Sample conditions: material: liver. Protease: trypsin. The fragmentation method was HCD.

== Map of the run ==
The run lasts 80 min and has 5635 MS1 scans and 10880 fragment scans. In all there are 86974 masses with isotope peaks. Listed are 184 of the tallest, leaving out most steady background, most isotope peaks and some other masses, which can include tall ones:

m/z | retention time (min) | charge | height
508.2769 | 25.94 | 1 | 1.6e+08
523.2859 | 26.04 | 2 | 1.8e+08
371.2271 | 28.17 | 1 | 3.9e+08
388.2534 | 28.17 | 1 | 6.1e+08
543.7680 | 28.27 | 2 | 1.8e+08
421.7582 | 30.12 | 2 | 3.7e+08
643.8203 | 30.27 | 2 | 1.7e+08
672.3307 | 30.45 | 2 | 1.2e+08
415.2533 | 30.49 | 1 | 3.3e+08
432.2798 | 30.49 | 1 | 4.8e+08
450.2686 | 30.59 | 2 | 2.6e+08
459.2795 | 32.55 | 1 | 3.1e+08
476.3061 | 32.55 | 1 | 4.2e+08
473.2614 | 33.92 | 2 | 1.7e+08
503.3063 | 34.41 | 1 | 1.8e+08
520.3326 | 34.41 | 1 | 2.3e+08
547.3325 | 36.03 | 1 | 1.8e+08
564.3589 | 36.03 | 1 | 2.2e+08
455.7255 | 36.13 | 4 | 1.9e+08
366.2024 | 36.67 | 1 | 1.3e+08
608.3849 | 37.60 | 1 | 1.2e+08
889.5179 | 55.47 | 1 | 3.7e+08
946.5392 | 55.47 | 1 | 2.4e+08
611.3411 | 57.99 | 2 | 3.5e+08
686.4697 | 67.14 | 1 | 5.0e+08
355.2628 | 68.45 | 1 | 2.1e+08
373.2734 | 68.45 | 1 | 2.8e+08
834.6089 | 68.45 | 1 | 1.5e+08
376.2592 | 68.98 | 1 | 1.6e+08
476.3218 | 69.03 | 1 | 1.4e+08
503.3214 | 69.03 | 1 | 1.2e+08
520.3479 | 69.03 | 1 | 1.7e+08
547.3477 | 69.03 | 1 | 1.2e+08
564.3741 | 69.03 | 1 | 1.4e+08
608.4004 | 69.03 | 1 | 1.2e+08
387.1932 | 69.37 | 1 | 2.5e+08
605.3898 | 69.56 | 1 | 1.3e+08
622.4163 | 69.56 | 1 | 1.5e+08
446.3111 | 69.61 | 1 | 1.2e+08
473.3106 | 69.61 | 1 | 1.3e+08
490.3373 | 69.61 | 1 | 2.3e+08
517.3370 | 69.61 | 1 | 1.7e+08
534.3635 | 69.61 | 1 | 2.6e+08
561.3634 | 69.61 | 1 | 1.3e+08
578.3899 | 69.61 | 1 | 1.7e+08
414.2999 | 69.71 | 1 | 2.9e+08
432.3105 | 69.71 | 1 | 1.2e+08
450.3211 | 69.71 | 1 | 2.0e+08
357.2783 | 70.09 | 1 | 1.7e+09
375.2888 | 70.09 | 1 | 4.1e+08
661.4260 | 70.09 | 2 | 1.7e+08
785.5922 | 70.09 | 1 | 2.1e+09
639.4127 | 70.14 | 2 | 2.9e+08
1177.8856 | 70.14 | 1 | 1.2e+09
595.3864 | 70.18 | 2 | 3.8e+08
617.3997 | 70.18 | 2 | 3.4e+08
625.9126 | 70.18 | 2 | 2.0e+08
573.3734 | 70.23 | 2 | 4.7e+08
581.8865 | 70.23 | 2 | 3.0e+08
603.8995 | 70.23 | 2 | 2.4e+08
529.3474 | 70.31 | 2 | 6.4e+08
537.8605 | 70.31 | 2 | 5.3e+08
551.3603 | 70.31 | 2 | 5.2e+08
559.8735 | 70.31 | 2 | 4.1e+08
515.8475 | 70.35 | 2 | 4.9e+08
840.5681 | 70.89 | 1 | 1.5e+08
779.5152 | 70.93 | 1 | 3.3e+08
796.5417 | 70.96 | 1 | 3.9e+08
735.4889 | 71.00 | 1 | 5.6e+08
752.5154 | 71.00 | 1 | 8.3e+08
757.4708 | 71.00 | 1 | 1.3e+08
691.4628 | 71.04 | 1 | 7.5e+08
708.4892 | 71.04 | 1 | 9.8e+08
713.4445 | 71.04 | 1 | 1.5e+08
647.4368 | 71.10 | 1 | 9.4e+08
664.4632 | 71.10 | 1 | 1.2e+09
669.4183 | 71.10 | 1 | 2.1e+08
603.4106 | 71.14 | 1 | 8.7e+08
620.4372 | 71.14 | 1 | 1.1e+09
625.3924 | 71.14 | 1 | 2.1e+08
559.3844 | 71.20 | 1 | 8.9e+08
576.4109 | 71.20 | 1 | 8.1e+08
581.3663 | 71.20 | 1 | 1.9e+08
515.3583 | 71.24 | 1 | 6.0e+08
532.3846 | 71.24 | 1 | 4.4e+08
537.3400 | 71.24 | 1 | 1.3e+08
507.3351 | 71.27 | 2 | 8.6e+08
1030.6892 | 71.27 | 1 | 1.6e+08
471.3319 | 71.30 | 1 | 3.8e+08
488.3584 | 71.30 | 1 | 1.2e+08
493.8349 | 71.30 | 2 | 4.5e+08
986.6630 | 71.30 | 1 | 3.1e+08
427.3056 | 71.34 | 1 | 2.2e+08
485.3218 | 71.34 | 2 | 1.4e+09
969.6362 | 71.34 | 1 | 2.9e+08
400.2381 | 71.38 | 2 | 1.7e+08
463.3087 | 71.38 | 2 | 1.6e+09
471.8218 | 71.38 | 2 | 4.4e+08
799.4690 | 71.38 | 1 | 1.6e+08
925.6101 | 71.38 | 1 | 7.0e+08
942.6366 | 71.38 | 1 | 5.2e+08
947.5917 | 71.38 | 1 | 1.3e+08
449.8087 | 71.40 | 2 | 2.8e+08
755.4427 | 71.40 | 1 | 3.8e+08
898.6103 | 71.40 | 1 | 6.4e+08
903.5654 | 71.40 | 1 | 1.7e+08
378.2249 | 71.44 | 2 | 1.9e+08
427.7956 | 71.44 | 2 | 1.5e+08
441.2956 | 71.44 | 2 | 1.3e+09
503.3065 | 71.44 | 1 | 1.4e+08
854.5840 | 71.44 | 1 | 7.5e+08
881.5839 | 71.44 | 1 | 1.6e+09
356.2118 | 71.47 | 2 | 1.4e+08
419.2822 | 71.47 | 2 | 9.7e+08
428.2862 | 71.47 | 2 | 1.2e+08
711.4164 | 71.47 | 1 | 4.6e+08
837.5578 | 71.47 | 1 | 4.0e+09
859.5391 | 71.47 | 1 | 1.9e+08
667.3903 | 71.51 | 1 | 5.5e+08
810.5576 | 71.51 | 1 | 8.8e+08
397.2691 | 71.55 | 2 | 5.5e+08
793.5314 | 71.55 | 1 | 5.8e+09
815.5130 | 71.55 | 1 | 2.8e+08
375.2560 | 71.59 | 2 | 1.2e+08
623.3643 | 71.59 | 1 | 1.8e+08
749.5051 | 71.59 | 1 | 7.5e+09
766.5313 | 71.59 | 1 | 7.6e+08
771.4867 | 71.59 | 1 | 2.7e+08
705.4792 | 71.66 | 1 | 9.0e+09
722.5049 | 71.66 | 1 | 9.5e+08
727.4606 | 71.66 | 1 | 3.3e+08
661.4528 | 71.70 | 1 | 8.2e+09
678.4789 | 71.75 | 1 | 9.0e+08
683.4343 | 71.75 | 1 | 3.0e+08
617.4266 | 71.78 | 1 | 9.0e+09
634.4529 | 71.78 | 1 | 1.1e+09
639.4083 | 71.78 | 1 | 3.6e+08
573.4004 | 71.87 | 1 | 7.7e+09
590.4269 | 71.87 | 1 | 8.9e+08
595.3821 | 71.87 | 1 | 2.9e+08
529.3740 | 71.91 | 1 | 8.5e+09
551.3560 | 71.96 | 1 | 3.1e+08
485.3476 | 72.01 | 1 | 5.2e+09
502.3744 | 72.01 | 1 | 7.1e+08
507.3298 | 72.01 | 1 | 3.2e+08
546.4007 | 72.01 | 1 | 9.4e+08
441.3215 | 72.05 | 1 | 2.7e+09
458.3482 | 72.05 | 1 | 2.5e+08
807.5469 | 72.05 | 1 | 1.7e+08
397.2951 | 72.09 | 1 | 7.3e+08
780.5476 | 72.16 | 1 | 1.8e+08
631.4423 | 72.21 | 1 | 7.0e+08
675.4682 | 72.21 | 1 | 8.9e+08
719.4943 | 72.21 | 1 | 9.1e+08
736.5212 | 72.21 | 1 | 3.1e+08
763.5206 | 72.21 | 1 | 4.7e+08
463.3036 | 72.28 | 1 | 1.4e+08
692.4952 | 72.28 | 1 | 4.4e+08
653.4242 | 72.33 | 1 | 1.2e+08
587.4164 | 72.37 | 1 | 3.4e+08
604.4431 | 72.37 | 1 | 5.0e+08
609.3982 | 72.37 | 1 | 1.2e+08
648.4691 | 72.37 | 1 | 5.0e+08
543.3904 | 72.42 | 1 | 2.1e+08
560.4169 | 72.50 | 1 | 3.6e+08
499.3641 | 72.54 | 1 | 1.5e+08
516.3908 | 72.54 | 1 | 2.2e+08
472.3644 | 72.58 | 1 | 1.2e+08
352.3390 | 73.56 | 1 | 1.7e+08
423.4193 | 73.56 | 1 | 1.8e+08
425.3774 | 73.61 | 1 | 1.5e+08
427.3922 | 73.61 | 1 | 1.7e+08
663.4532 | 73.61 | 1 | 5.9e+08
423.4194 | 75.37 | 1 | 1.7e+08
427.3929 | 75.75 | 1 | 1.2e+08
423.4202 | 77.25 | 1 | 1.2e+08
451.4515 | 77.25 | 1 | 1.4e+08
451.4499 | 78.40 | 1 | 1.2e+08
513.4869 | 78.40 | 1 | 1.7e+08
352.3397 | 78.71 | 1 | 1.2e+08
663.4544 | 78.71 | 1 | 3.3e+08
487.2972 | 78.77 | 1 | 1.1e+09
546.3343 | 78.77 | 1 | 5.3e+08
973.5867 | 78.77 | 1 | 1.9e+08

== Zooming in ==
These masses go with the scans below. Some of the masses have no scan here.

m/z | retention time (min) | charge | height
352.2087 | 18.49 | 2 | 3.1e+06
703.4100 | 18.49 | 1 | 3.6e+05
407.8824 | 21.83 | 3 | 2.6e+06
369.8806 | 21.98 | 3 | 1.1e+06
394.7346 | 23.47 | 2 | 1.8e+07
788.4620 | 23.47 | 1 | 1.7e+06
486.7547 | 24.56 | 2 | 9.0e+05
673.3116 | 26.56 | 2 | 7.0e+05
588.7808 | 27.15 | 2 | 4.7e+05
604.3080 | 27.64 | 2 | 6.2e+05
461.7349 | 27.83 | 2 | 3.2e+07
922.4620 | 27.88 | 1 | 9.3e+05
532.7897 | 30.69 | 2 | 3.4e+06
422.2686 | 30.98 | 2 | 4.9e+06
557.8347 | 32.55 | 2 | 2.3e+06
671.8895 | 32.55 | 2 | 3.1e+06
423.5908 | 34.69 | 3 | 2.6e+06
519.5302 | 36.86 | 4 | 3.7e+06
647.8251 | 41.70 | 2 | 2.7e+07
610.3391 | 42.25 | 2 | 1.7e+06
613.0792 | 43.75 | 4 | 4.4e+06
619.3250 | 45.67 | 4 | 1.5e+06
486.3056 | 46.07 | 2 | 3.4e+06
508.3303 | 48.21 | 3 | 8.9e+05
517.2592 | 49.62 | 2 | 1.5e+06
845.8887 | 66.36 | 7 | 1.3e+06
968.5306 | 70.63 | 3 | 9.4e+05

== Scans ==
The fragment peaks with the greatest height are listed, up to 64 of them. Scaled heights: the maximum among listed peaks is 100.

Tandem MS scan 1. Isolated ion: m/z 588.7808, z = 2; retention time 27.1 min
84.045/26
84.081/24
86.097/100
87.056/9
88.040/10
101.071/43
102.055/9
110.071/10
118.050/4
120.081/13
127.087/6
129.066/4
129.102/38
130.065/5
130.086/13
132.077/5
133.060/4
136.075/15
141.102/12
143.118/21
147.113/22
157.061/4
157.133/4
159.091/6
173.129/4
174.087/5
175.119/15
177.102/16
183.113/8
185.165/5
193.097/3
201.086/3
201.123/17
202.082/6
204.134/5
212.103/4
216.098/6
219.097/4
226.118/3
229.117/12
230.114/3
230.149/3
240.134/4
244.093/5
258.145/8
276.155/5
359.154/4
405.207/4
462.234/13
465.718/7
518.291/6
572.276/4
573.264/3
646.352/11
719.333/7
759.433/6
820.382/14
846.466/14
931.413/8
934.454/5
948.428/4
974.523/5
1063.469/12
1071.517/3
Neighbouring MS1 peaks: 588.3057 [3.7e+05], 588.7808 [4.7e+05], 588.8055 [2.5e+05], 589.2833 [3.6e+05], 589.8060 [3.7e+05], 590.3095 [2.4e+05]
Ranked matches:
1. LDQTEQWEK, almost certain, 99%
Fragment annotation:
  86.097 immonium L/I
  101.071 immonium Q
  129.102 y1-H2O
  84.045 immonium E-H2O
  84.081 immonium K-NH3
  147.113 y1
  201.123 a2
  820.382 y6
  130.086 y1-NH3
  462.234 y3
  1063.469 y8
  229.117 b2
  88.040 immonium D
  102.055 immonium E
  931.413 y7-NH3
  258.145 y2-H2O
  465.718 y7-H2O²⁺
  719.333 y5
  159.091 immonium W
  276.155 y2
  572.276 y4-H2O
  359.154 internal QTE
  573.264 y4-NH3

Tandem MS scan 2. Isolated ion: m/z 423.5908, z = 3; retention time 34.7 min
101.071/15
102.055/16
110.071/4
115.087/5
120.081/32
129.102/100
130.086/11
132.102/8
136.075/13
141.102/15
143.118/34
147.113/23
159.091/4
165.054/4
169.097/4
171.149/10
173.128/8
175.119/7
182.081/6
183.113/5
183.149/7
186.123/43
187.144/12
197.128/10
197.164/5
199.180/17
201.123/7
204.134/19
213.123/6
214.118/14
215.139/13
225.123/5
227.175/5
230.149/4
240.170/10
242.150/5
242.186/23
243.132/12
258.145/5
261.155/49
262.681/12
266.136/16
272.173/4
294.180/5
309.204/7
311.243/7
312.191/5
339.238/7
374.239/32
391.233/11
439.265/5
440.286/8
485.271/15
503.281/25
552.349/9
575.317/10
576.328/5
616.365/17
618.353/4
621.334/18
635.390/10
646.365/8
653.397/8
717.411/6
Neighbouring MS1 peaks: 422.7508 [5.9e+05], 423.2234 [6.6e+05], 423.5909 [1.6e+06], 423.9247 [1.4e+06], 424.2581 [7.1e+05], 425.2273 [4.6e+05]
Ranked matches:
1. [+57.0215]-GVKPITLELGGK, more likely than not, 70%
2. something else, less likely, 30%
Fragment annotation:
  129.102 y1-H2O
  261.155 y3
  186.123 a2
  374.239 y4
  503.281 y5
  147.113 y1
  204.134 y2
  616.365 y6
  102.055 immonium E
  485.271 y5-H2O
  214.118 b2
  130.086 y1-NH3
  635.390 b6-H2O
  552.349 b5
  653.397 b6
  440.286 internal KPIT
  339.238 internal KPI
  717.411 y7
  294.180 internal PIT-H2O
  439.265 b4
  312.191 internal PIT

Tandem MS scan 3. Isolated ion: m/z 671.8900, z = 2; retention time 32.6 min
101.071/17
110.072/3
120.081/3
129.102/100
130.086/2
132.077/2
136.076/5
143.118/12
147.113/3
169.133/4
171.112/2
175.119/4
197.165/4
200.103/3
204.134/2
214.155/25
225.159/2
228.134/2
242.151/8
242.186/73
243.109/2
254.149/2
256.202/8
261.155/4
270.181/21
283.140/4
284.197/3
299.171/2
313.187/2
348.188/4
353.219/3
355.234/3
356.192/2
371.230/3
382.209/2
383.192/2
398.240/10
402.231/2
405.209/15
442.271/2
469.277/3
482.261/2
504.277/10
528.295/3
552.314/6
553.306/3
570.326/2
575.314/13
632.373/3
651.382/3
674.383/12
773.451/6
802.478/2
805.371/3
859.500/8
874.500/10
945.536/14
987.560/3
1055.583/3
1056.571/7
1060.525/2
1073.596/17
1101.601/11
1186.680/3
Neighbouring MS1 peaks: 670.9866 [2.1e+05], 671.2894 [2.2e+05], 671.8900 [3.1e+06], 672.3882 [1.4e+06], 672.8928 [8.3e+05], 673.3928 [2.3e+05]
Ranked matches:
1. [+57.0215]-VLQATVVAVGSGGK, more likely than not, 80%
2. something else, less likely, 20%
Fragment annotation:
  129.102 a1
  242.186 a2
  214.155 internal LQ-CO
  270.181 b2
  101.071 immonium Q
  1073.596 y12
  405.209 y5
  945.536 y11
  575.314 y7
  674.383 y8
  143.118 internal VA-CO
  874.500 y10
  398.240 b3
  504.277 y6
  242.151 internal LQ
  1056.571 y12-NH3
  773.451 y9
  552.314 b5-H2O
  348.188 y4
  261.155 y3
  469.277 b4
  147.113 y1
  651.382 b6-H2O
  371.230 internal ATVV
  200.103 internal QA
  528.295 y12-H2O²⁺
  1186.680 y13
  1055.583 y12-H2O
  313.187 internal LQA
  130.086 y1-NH3
  570.326 b5
  204.134 y2
  228.134 internal AVG
  171.112 internal VA

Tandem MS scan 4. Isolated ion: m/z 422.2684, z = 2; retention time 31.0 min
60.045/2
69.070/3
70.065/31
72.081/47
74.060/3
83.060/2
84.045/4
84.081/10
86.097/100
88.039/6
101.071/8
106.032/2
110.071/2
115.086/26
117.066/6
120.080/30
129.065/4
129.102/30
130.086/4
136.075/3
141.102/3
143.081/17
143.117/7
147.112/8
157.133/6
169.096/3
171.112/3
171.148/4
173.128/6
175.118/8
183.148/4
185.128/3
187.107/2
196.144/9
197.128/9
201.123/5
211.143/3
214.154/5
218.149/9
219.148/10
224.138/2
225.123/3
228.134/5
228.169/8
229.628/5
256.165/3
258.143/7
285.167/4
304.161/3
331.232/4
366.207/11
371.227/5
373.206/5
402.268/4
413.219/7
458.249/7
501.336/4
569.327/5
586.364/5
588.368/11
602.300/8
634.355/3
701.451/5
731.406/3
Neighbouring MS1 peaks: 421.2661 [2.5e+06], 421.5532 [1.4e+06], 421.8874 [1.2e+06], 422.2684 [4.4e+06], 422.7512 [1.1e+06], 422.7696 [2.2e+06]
Ranked matches:
1. AALSVAIAK, almost certain, 99%
Fragment annotation:
  86.097 immonium L/I
  72.081 immonium V
  129.102 y1-H2O
  115.086 a2
  143.081 b2
  588.368 y6
  84.081 immonium K-NH3
  218.149 y2
  147.112 y1
  228.169 a3
  258.143 internal SVA
  143.117 internal VA-CO
  157.133 internal AL-CO
  201.123 y2-NH3
  701.451 y7
  371.227 internal ALSV
  402.268 y4
  130.086 y1-NH3
  331.232 y3
  501.336 y5
  169.096 internal SV-H2O
  256.165 b3
  185.128 internal AL
  171.112 internal VA
  187.107 internal SV
  60.045 immonium S

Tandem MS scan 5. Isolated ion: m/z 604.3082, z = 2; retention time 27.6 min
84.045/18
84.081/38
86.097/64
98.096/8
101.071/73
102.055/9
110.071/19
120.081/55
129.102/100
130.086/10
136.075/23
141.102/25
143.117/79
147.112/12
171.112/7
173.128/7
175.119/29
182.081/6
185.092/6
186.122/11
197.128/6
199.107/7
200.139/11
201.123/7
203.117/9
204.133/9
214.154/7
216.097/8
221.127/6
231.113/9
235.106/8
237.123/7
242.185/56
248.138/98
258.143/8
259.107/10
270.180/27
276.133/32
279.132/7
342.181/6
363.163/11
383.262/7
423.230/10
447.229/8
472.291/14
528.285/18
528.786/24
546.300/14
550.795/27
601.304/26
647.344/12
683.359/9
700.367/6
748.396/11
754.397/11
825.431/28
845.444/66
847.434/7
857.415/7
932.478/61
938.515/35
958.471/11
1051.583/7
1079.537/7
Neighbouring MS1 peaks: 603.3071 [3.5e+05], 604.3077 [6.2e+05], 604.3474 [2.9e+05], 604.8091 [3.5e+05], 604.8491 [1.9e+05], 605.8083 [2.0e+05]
Ranked matches:
1. [+57.0215]-AFSPTTVNTGR, more likely than not, 80%
2. something else, less likely, 20%
Fragment annotation:
  248.138 a2
  101.071 a1
  845.444 y8
  932.478 y9
  120.081 immonium F
  276.133 b2
  175.119 y1
  528.285 y5-H2O
  546.300 y5
  647.344 y6
  748.396 y7
  363.163 b3
  958.471 b9-H2O
  423.230 y8²⁺
  447.229 y4
  1079.537 y10
  857.415 b8-H2O

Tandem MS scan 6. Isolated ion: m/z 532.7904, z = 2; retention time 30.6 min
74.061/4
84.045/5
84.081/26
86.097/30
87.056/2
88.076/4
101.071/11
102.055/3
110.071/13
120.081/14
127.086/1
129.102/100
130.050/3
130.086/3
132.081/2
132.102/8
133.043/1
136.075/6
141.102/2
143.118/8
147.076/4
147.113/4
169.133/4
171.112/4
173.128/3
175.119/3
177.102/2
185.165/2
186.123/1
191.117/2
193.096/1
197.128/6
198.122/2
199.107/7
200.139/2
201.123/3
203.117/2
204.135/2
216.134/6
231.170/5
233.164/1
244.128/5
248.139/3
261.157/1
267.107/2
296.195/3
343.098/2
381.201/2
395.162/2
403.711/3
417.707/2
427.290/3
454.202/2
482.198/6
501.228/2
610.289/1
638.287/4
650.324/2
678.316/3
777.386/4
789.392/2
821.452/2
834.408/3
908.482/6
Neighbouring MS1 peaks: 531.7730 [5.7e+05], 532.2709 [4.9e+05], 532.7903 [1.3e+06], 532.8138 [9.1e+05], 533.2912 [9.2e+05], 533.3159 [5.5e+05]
Ranked matches: unassigned

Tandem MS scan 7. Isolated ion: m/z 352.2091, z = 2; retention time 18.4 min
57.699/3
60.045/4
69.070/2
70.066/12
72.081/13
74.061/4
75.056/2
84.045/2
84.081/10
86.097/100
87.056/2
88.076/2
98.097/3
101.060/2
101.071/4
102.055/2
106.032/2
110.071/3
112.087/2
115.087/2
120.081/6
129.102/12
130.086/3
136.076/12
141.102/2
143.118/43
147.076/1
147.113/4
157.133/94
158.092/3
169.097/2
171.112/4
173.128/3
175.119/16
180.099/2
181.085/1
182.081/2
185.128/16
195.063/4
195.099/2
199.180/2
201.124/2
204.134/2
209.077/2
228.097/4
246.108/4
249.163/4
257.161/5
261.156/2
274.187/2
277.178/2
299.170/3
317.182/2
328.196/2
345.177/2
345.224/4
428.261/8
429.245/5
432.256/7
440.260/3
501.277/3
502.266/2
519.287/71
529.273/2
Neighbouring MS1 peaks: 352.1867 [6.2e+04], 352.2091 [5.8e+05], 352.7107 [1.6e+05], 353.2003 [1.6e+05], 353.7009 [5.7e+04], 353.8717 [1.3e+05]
Ranked matches:
1. AISSAVR, almost certain, 99%
Fragment annotation:
  86.097 immonium L/I
  157.133 a2
  519.287 y5
  143.118 internal AV-CO
  185.128 b2
  175.119 y1
  72.081 immonium V
  432.256 y4
  257.161 y2-NH3
  246.108 internal SSA
  345.224 y3
  60.045 immonium S
  171.112 internal AV
  228.097 internal SSA-H2O
  158.092 y1-NH3
  173.128 internal IS-CO
  501.277 y5-H2O
  112.087 immonium R-NH3
  201.124 internal IS
  328.196 y3-NH3
  502.266 y5-NH3
  274.187 y2
  345.177 internal SSAV

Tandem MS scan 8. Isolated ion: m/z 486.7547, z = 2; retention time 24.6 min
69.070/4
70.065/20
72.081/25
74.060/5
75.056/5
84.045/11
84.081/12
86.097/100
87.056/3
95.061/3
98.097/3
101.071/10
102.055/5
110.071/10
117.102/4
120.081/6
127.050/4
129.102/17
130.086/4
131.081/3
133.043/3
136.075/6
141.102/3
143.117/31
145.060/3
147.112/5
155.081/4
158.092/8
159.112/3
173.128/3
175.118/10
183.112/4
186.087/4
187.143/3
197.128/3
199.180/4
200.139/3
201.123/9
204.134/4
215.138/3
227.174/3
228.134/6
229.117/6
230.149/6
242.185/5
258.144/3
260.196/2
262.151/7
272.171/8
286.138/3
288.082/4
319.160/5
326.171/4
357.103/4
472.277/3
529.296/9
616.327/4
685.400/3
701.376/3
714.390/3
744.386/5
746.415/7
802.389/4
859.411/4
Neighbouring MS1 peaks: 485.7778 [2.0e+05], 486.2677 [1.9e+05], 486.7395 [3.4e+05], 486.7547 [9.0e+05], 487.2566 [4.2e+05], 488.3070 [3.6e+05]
Ranked matches:
1. IDGASPLD[+57.0215]K, more likely than not, 75%
2. something else, less likely, 25%
Fragment annotation:
  86.097 immonium L/I
  70.065 immonium P
  129.102 y1-H2O
  84.081 immonium K-NH3
  201.123 a2
  529.296 y4
  229.117 b2
  147.112 y1
  319.160 y2
  744.386 y7
  859.411 y8
  616.327 y5
  130.086 y1-NH3
  286.138 b3
  258.144 a3

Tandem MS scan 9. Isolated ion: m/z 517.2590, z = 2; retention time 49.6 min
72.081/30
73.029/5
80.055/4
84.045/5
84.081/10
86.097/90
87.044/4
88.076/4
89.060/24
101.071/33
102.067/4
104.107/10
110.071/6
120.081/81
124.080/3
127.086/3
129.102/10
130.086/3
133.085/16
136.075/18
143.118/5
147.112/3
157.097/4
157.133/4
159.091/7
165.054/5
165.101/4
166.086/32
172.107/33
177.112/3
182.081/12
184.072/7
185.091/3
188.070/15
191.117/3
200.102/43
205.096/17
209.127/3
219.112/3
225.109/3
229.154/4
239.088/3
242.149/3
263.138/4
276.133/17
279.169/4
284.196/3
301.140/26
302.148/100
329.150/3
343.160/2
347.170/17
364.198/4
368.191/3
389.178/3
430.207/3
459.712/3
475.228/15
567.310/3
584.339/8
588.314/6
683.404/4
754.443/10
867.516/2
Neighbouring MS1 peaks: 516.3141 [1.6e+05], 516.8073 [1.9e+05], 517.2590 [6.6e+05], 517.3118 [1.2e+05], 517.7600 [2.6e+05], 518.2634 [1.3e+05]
Ranked matches:
1. QAFQIGSPW, more likely than not, 80%
2. AQFQIGSPW, less likely, 20%
Two adjacent residues could be the other way round.
Fragment annotation (top candidate):
  302.148 y2
  86.097 immonium L/I
  120.081 immonium F
  200.102 b2
  172.107 a2
  101.071 a1
  276.133 internal FQ
  205.096 y1
  347.170 b3
  475.228 b4
  159.091 immonium W
  588.314 b5
  84.045 immonium Q-NH3
  157.097 internal SP-CO
  185.091 internal SP
  242.149 internal QI
  219.112 internal AF
  191.117 internal AF-CO
  389.178 y3

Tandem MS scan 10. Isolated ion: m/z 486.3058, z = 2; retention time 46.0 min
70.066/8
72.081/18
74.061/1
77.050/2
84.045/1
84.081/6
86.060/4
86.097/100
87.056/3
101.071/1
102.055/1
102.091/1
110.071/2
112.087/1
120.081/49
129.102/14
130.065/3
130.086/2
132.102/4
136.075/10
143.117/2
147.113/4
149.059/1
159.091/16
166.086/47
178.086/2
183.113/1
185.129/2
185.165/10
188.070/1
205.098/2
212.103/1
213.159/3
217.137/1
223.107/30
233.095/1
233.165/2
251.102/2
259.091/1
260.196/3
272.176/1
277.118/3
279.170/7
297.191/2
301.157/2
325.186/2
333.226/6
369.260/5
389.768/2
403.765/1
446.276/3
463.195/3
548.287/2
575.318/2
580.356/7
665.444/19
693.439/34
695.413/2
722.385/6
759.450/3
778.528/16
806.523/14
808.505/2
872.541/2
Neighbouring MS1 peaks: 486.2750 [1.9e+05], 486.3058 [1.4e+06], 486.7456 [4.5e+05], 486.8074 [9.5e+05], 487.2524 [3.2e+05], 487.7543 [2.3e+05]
Ranked matches:
1. VLRPGGLLF, almost certain, 98%
Fragment annotation:
  86.097 immonium L/I
  120.081 immonium F
  166.086 y1
  693.439 b7
  665.444 a7
  72.081 immonium V
  778.528 a8
  806.523 b8
  185.165 a2
  70.066 immonium P
  580.356 b6
  279.170 y2
  369.260 b3
  213.159 b2
  759.450 y7
  325.186 internal PGGL
  872.541 y8
  112.087 immonium R-NH3
  212.103 internal PGG
  403.765 b8²⁺

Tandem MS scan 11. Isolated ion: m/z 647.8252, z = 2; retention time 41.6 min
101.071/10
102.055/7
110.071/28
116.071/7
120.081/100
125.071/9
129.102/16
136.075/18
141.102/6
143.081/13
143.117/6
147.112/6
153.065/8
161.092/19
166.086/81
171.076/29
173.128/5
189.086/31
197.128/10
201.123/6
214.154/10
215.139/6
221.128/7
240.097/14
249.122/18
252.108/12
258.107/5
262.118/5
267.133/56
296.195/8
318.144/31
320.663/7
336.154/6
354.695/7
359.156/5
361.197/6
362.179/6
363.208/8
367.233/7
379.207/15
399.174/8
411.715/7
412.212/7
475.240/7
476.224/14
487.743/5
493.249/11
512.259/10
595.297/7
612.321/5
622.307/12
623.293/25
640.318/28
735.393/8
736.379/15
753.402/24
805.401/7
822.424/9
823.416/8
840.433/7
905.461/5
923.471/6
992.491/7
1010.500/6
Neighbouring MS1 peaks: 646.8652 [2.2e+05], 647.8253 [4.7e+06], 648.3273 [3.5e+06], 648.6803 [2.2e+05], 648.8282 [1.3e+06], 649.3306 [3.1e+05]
Ranked matches:
1. QIHNFISTSTF, almost certain, 99%
Fragment annotation:
  120.081 immonium F
  166.086 y1
  267.133 y2
  189.086 internal ST
  171.076 internal ST-H2O
  640.318 b5
  110.071 immonium H
  623.293 b5-NH3
  753.402 b6
  161.092 internal ST-CO
  249.122 y2-H2O
  379.207 b3
  736.379 b6-NH3
  476.224 b4-NH3
  622.307 b5-H2O
  252.108 internal HN
  493.249 b4
  101.071 a1
  214.154 a2
  512.259 internal IHNF
  822.424 b7-H2O
  735.393 b6-H2O
  399.174 internal HNF
  411.715 b7-H2O²⁺
  412.212 b7-NH3²⁺
  320.663 b5²⁺
  840.433 b7
  475.240 b4-H2O
  361.197 b3-H2O
  201.123 internal IS
  362.179 b3-NH3
  336.154 y3-H2O
  1010.500 b9-H2O
  923.471 b8-H2O
  612.321 a5
  173.128 internal IS-CO
  262.118 internal NF

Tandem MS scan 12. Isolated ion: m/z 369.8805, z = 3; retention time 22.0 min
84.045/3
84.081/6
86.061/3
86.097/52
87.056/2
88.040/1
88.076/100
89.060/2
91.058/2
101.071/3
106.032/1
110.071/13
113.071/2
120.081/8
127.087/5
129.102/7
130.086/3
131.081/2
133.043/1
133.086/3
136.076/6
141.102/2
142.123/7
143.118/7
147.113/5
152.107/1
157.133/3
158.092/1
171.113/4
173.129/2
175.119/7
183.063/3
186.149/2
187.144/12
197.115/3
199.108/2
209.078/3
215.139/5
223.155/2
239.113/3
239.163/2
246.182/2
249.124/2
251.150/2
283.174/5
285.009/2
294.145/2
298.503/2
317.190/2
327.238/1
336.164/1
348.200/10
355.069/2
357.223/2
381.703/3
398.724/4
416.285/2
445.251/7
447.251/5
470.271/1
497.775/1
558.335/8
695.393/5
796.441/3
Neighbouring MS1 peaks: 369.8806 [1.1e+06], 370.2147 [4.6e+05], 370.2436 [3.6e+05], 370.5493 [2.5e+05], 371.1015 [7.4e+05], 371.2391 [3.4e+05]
Ranked matches:
1. ITPTHIQAAR, almost certain, 99%
Fragment annotation:
  86.097 immonium L/I
  110.071 immonium H
  187.144 a2
  348.200 y6²⁺
  558.335 y5
  175.119 y1
  445.251 y4
  447.251 y8²⁺
  695.393 y6
  215.139 b2
  398.724 y7²⁺
  84.045 immonium Q-NH3
  796.441 y7
  101.071 immonium Q
  317.190 y3
  298.503 y8³⁺
  336.164 internal PTH
  158.092 y1-NH3
  497.775 y9²⁺

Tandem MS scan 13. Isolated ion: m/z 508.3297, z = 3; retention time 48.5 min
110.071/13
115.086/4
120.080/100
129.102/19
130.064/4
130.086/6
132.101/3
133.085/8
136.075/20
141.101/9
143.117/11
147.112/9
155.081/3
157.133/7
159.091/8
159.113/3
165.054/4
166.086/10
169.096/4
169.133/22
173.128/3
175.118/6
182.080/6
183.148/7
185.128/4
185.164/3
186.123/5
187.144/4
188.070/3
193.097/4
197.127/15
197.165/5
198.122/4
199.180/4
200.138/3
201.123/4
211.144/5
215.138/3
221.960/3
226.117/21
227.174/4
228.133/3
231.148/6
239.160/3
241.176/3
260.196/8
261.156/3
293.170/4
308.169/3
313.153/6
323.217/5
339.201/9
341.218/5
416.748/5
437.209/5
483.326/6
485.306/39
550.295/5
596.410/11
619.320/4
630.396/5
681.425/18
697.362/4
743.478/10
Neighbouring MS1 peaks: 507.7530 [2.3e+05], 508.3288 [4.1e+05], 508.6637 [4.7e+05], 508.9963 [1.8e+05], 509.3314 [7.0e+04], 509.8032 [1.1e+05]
Ranked matches:
1. [+57.0215]-KAIIIFVPVPQLK, about even, 60%
2. something else, about even, 40%
Fragment annotation:
  120.080 b2-H2O²⁺
  485.306 y4
  129.102 y1-H2O
  681.425 y6
  596.410 b5
  743.478 b6
  339.201 internal PQL
  147.112 y1
  260.196 y2
  483.326 b4
  130.086 y1-NH3
  186.123 b1
  341.218 y6²⁺

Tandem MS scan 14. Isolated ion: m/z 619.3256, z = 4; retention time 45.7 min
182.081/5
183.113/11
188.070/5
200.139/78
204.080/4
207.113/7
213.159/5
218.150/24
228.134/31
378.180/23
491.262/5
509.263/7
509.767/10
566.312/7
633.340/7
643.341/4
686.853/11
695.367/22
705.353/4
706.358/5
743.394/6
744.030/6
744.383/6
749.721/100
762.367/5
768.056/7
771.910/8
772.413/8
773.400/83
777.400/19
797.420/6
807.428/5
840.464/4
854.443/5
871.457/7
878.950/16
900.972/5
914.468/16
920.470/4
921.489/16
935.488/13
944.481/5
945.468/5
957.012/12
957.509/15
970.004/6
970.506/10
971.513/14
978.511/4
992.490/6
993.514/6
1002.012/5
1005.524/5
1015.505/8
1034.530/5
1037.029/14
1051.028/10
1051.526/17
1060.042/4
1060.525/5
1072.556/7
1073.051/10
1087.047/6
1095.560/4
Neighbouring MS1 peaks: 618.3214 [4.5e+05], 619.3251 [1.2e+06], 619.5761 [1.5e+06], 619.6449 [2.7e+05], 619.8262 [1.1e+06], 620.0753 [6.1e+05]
Ranked matches:
1. [+57.0215]-VAYWRQAGLSYIRFSQIC[+57.0215]AK, highly likely, 85%
2. something else, less likely, 15%
Fragment annotation:
  749.721 y18³⁺
  773.400 y19³⁺
  200.139 a2
  228.134 b2
  218.150 y2
  378.180 y3
  695.367 y17³⁺
  914.468 b7-H2O
  686.853 y11²⁺
  772.413 y13²⁺ M+1
  771.910 y13²⁺
  871.457 y15²⁺
  633.340 y16³⁺
  743.394 y12²⁺
  992.490 y8-NH3
  491.262 y4
  807.428 y14²⁺
  706.358 y6
  643.341 y10²⁺

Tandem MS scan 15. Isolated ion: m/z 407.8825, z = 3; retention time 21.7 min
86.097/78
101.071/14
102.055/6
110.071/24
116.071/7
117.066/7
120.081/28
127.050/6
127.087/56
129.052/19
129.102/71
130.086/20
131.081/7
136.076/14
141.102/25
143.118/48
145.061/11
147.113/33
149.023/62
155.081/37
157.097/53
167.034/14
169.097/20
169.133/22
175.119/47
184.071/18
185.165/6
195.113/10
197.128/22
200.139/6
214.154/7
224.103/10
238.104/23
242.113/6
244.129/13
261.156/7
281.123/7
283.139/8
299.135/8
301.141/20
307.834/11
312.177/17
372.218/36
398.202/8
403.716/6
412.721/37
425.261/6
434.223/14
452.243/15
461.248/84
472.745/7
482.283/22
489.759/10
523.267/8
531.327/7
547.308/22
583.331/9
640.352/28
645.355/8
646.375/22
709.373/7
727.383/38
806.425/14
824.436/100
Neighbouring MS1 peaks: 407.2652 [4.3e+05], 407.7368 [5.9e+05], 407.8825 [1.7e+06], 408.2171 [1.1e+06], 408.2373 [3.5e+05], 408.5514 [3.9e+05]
Ranked matches:
1. VGSGPPSGTGLHR, almost certain, 99%
Fragment annotation:
  824.436 y8
  461.248 y9²⁺
  86.097 immonium L/I
  129.102 a2
  127.087 internal GP-CO
  157.097 b2
  175.119 y1
  727.383 y7
  155.081 internal GP
  412.721 y8²⁺
  640.352 y6
  110.071 immonium H
  482.283 y4
  312.177 y2
  452.243 y9-H2O²⁺
  806.425 y8-H2O
  244.129 b3
  145.061 internal GS
  224.103 internal SGP-H2O
  195.113 internal PP
  489.759 y10²⁺
  583.331 y5
  299.135 internal GSGP
  283.139 b4-H2O
  398.202 b5
  709.373 y7-H2O
  117.066 internal GS-CO
  425.261 y3
  403.716 y8-H2O²⁺
  127.050 internal GS-H2O
  242.113 internal SGP

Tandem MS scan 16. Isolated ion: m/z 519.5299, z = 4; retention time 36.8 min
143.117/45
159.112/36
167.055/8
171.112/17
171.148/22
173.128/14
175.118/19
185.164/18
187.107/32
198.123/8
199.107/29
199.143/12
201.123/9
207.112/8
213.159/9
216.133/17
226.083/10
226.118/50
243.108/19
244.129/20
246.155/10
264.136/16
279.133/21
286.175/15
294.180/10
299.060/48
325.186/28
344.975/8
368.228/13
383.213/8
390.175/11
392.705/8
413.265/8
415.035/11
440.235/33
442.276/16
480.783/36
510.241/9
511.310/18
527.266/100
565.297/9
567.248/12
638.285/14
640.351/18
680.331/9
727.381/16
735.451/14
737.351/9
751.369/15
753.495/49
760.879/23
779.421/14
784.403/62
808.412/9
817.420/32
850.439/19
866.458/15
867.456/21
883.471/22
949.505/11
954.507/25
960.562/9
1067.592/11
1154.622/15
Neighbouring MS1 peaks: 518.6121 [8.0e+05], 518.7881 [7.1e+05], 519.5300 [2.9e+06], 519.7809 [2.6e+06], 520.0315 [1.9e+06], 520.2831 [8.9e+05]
Ranked matches:
1. [+57.0215]-VSVVLGGDHSLAVGSISGHAR, more likely than not, 70%
2. something else, less likely, 30%
Fragment annotation:
  527.266 y5
  784.403 y8
  226.118 b2-H2O
  143.117 internal LG-CO
  159.112 internal SV-CO
  440.235 y4
  817.420 y17²⁺
  187.107 internal SV
  325.186 b3-H2O
  954.507 y10
  760.879 y16²⁺
  171.148 internal VV-CO
  883.471 y9
  244.129 b2
  175.118 y1
  185.164 internal VL-CO
  640.351 y6
  216.133 a2
  171.112 internal LG
  264.136 y5²⁺
  727.381 y7
  1154.622 y12
  286.175 internal SVV
  173.128 internal SL-CO
  199.143 internal VV
  1067.592 y11
  246.155 y2
  201.123 internal SL
  213.159 internal VL
  808.412 y17-H2O²⁺
  510.241 y5-NH3
  383.213 y3
  392.705 y8²⁺

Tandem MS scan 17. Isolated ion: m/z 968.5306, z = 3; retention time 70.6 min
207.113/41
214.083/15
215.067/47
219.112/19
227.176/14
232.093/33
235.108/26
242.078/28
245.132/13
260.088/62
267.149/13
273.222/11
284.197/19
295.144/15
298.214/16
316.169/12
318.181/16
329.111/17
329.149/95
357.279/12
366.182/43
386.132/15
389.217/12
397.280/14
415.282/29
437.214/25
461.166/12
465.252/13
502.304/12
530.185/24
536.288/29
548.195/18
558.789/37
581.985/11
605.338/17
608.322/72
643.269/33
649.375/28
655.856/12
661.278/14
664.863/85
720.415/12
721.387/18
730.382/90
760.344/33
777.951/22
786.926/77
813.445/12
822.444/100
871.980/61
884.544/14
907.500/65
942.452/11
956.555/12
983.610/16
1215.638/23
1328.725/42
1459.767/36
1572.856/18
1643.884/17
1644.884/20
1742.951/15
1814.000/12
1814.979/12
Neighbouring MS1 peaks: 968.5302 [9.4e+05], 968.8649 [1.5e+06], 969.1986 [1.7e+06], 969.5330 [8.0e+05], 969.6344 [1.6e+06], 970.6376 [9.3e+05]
Ranked matches:
1. [+57.0215]-DSSGGSLVTVRVLMLAVAFFAVILAYF, more likely than not, 70%
2. something else, less likely, 30%
Fragment annotation:
  822.444 b16²⁺
  329.149 y2
  730.382 b14²⁺
  664.863 b13²⁺
  786.926 b15²⁺
  608.322 b12²⁺
  907.500 b18²⁺
  260.088 b2
  871.980 b17²⁺
  366.182 internal AFF
  1328.725 b13
  207.113 internal AY-CO
  558.789 b11²⁺
  1459.767 b14
  232.093 a2
  643.269 b7-H2O
  760.344 b8
  242.078 b2-H2O
  235.108 internal AY
  530.185 b6-H2O
  1215.638 b12
  1644.884 b16 M+1
  219.112 internal AF
  284.197 internal LAV
  1572.856 b15
  721.387 b14-H2O²⁺
  548.195 b6
  1643.884 b16
  329.111 b3-H2O
  318.181 internal VAF
  298.214 internal ILA
  295.144 internal FF
  386.132 b4-H2O
  1742.951 b17
  397.280 internal AVIL
  661.278 b7
  227.176 internal IL
  245.132 internal LM
  267.149 internal FF-CO
  465.252 internal VAFF
  655.856 b13-H2O²⁺
  1814.000 b18
  813.445 b16-H2O²⁺
  316.169 internal MLA
  461.166 b5
  389.217 internal AVAF
  942.452 b10-H2O

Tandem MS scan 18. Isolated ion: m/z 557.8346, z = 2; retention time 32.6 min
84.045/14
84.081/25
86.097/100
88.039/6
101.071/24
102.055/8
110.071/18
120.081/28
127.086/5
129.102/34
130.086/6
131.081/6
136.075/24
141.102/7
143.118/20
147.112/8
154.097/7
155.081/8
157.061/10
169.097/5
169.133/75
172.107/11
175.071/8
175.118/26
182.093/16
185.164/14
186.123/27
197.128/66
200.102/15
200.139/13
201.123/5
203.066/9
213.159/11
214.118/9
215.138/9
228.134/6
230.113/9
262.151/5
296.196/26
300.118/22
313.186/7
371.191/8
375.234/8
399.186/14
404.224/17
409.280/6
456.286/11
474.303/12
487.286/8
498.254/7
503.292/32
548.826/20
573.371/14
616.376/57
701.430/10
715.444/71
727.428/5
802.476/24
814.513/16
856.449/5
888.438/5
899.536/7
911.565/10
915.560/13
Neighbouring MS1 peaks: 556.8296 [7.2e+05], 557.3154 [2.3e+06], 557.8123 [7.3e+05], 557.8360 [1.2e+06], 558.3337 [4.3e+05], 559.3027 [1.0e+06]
Ranked matches:
1. QAITQVVISR, almost certain, 99%
Fragment annotation:
  86.097 immonium L/I
  175.118 y1
  101.071 a1
  802.476 y7
  548.826 precursor-H2O²⁺
  182.093 b2-H2O
  200.102 b2
  84.045 immonium Q-NH3
  573.371 y5
  915.560 y8
  474.303 y4
  172.107 a2
  701.430 y6
  375.234 y3
  313.186 b3
  262.151 y2
Apparently also in the isolation window: SDPVVIVSAAR/2 at m/z 557.32, with b2 203.066, b3 300.118, b4 399.186, y4 404.224, b5 498.254, y5 503.292, y6 616.376, y7 715.444, y8 814.513, y9 911.565

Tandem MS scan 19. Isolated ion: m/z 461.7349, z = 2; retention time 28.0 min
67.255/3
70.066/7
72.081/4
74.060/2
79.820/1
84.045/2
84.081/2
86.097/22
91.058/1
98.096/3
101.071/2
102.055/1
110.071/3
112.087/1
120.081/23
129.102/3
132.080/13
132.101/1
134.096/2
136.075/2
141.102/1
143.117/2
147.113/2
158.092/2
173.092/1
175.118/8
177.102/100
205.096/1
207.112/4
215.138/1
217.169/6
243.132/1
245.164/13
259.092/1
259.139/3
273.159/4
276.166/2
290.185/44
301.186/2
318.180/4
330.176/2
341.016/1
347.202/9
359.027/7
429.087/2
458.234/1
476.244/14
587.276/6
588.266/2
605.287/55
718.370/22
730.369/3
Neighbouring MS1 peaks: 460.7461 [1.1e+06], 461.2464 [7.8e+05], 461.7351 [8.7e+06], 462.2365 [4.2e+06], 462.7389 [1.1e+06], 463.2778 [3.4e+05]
Ranked matches:
1. [+57.0215]-FLEEATR, highly likely, 85%
2. something else, less likely, 15%
Fragment annotation:
  177.102 a1
  605.287 y5
  290.185 a2
  120.081 immonium F
  718.370 y6
  86.097 immonium L/I
  476.244 y4
  347.202 y3
  175.118 y1
  587.276 y5-H2O
  318.180 b2
  259.139 y2-NH3
  158.092 y1-NH3
  330.176 y3-NH3
  588.266 y5-NH3
  74.060 immonium T
  84.045 immonium E-H2O
  276.166 y2
  458.234 y4-H2O
  215.138 internal LE-CO
  259.092 internal EE
  112.087 immonium R-NH3
  205.096 b1
  243.132 internal LE
  102.055 immonium E
  173.092 internal AT

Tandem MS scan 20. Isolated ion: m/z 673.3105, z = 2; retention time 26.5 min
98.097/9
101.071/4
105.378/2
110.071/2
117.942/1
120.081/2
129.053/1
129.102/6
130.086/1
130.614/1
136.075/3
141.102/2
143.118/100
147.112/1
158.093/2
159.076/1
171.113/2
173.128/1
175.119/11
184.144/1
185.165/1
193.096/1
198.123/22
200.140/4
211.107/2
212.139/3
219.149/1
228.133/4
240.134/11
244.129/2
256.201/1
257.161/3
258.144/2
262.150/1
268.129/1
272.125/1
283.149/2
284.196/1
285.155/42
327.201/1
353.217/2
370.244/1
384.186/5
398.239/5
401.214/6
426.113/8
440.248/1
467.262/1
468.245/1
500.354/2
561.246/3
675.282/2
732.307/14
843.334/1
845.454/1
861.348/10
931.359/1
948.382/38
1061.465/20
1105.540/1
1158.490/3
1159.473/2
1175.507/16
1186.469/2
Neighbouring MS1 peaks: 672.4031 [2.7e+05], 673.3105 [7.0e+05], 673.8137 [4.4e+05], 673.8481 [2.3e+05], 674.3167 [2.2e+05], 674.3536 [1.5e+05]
Ranked matches:
1. [+57.0215]-INISEGNC[+57.0215]PER, highly likely, 85%
2. something else, less likely, 15%
Fragment annotation:
  143.118 a1
  285.155 b2
  948.382 y8
  1061.465 y9
  1175.507 y10
  732.307 y6
  175.119 y1
  861.348 y7
  401.214 y3
  398.239 b3
  384.186 y3-NH3
  228.133 internal NI
  200.140 internal NI-CO
  1158.490 y10-NH3
  561.246 y4
  257.161 a2
  171.113 b1
  675.282 y5
  158.093 y1-NH3
  931.359 y8-NH3
  468.245 b4-NH3
  268.129 b2-NH3
  843.334 y7-H2O
  370.244 a3
  467.262 b4-H2O

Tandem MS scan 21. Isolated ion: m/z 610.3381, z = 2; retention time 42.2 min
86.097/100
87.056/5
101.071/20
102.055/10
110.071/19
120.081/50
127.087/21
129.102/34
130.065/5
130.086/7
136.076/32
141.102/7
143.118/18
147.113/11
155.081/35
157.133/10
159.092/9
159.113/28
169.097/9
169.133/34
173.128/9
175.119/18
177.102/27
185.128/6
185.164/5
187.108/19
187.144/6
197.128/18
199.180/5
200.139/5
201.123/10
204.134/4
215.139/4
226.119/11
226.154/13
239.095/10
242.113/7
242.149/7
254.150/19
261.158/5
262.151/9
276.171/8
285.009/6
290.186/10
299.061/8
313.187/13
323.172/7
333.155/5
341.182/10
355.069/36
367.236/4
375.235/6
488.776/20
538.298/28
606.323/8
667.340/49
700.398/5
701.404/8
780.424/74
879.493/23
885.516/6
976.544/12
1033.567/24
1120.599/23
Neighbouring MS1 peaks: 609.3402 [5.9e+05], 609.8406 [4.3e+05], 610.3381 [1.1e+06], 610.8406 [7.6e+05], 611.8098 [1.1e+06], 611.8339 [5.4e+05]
Ranked matches:
1. VSGPVLEYLSR, almost certain, 99%
Fragment annotation:
  86.097 immonium L/I
  780.424 y6
  667.340 y5
  155.081 internal GP
  169.133 internal PV-CO
  136.076 immonium Y
  159.113 a2
  538.298 y4
  1033.567 y9
  1120.599 y10
  879.493 y7
  127.087 internal GP-CO
  488.776 y8²⁺
  254.150 internal GPV
  187.108 b2
  197.128 internal PV
  175.119 y1
  313.187 a4
  976.544 y8
  226.119 b3-H2O
  341.182 b4
  102.055 immonium E
  201.123 internal LS
  262.151 y2
  173.128 internal LS-CO
  169.097 b2-H2O
  323.172 b4-H2O
  242.113 internal SGP
  375.235 y3
  367.236 internal GPVL

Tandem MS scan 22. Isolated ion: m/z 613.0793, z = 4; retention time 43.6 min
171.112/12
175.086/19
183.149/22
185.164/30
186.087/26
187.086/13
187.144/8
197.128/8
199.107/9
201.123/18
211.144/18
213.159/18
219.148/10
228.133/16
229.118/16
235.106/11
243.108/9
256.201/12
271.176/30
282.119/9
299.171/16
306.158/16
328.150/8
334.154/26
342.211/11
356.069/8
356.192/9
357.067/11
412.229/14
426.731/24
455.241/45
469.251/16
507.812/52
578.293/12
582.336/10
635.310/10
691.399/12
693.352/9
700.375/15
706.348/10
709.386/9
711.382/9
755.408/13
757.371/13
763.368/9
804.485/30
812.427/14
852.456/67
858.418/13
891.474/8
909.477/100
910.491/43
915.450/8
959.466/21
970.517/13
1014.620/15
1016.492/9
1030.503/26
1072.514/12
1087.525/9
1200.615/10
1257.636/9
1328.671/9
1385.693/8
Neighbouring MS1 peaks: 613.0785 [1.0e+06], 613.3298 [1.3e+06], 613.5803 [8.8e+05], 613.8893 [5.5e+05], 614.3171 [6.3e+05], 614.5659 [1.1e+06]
Ranked matches:
1. AGGLATTGDKDILDIVPTEIH[+57.0215]QK, about even, 40%
2. something else, about even, 60%
Fragment annotation:
  909.477 y7
  455.241 y7²⁺
  271.176 a4
  186.087 b3
  228.133 internal GGL
  299.171 b4
  469.251 y3
  812.427 y6
  755.408 y20³⁺
  635.310 internal PTEIH[+57.0215]
  582.336 y4
  356.192 y5²⁺
  711.382 y5
  1328.671 b14
  763.368 internal PTEIH[+57.0215]Q
  891.474 y7-H2O
  328.150 internal PTE

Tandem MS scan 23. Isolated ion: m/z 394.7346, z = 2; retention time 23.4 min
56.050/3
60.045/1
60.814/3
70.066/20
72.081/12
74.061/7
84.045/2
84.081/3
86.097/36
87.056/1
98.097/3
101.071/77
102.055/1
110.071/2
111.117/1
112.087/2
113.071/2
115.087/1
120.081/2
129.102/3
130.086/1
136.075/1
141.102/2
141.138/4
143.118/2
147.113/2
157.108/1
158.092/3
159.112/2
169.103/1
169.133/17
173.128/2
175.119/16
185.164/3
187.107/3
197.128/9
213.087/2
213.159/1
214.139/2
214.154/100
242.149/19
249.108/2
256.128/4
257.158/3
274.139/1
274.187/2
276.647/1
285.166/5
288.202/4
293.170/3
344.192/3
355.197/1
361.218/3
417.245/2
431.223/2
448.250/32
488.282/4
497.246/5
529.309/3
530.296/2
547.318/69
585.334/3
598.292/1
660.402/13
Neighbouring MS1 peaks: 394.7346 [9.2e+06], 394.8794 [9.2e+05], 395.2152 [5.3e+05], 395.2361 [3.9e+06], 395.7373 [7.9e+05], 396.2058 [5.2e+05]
Ranked matches:
1. [+57.0215]-ALVSSVR, highly likely, 85%
2. something else, less likely, 15%
Fragment annotation:
  214.154 a2
  101.071 a1
  547.318 y5
  86.097 immonium L/I
  448.250 y4
  242.149 b2
  175.119 y1
  660.402 y6
  72.081 immonium V
  256.128 internal VSS-H2O
  361.218 y3
  257.158 y2-NH3
  529.309 y5-H2O
  185.164 internal LV-CO
  158.092 y1-NH3
  187.107 internal VS
  344.192 y3-NH3
  431.223 y4-NH3
  530.296 y5-NH3
  159.112 internal VS-CO
  112.087 immonium R-NH3
  274.187 y2
  213.159 internal LV
  157.108 y1-H2O
  60.045 immonium S
  274.139 internal VSS

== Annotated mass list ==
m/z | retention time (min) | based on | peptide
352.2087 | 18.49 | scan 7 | AISSAVR
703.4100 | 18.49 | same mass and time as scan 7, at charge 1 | AISSAVR
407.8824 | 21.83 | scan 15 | VGSGPPSGTGLHR
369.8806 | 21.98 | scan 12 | ITPTHIQAAR
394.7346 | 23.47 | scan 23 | [+57.0215]-ALVSSVR
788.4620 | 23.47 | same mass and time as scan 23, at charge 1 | [+57.0215]-ALVSSVR
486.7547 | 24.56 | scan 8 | IDGASPLD[+57.0215]K (uncertain)
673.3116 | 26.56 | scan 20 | [+57.0215]-INISEGNC[+57.0215]PER
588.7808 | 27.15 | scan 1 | LDQTEQWEK
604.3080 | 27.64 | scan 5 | [+57.0215]-AFSPTTVNTGR (uncertain)
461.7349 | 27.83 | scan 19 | [+57.0215]-FLEEATR
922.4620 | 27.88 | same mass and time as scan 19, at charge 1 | [+57.0215]-FLEEATR
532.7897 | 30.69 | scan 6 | no label
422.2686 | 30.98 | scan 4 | AALSVAIAK
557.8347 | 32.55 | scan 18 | QAITQVVISR
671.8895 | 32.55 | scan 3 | [+57.0215]-VLQATVVAVGSGGK (uncertain)
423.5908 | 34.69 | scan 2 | [+57.0215]-GVKPITLELGGK (uncertain)
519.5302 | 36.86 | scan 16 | [+57.0215]-VSVVLGGDHSLAVGSISGHAR (uncertain)
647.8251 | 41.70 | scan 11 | QIHNFISTSTF
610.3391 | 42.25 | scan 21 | VSGPVLEYLSR
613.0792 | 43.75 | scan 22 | AGGLATTGDKDILDIVPTEIH[+57.0215]QK (only a guess)
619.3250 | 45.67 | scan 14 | [+57.0215]-VAYWRQAGLSYIRFSQIC[+57.0215]AK
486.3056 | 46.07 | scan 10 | VLRPGGLLF
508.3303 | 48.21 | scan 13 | [+57.0215]-KAIIIFVPVPQLK (uncertain)
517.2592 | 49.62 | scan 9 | QAFQIGSPW (uncertain)
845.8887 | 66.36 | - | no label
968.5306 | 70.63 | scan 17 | [+57.0215]-DSSGGSLVTVRVLMLAVAFFAVILAYF (uncertain)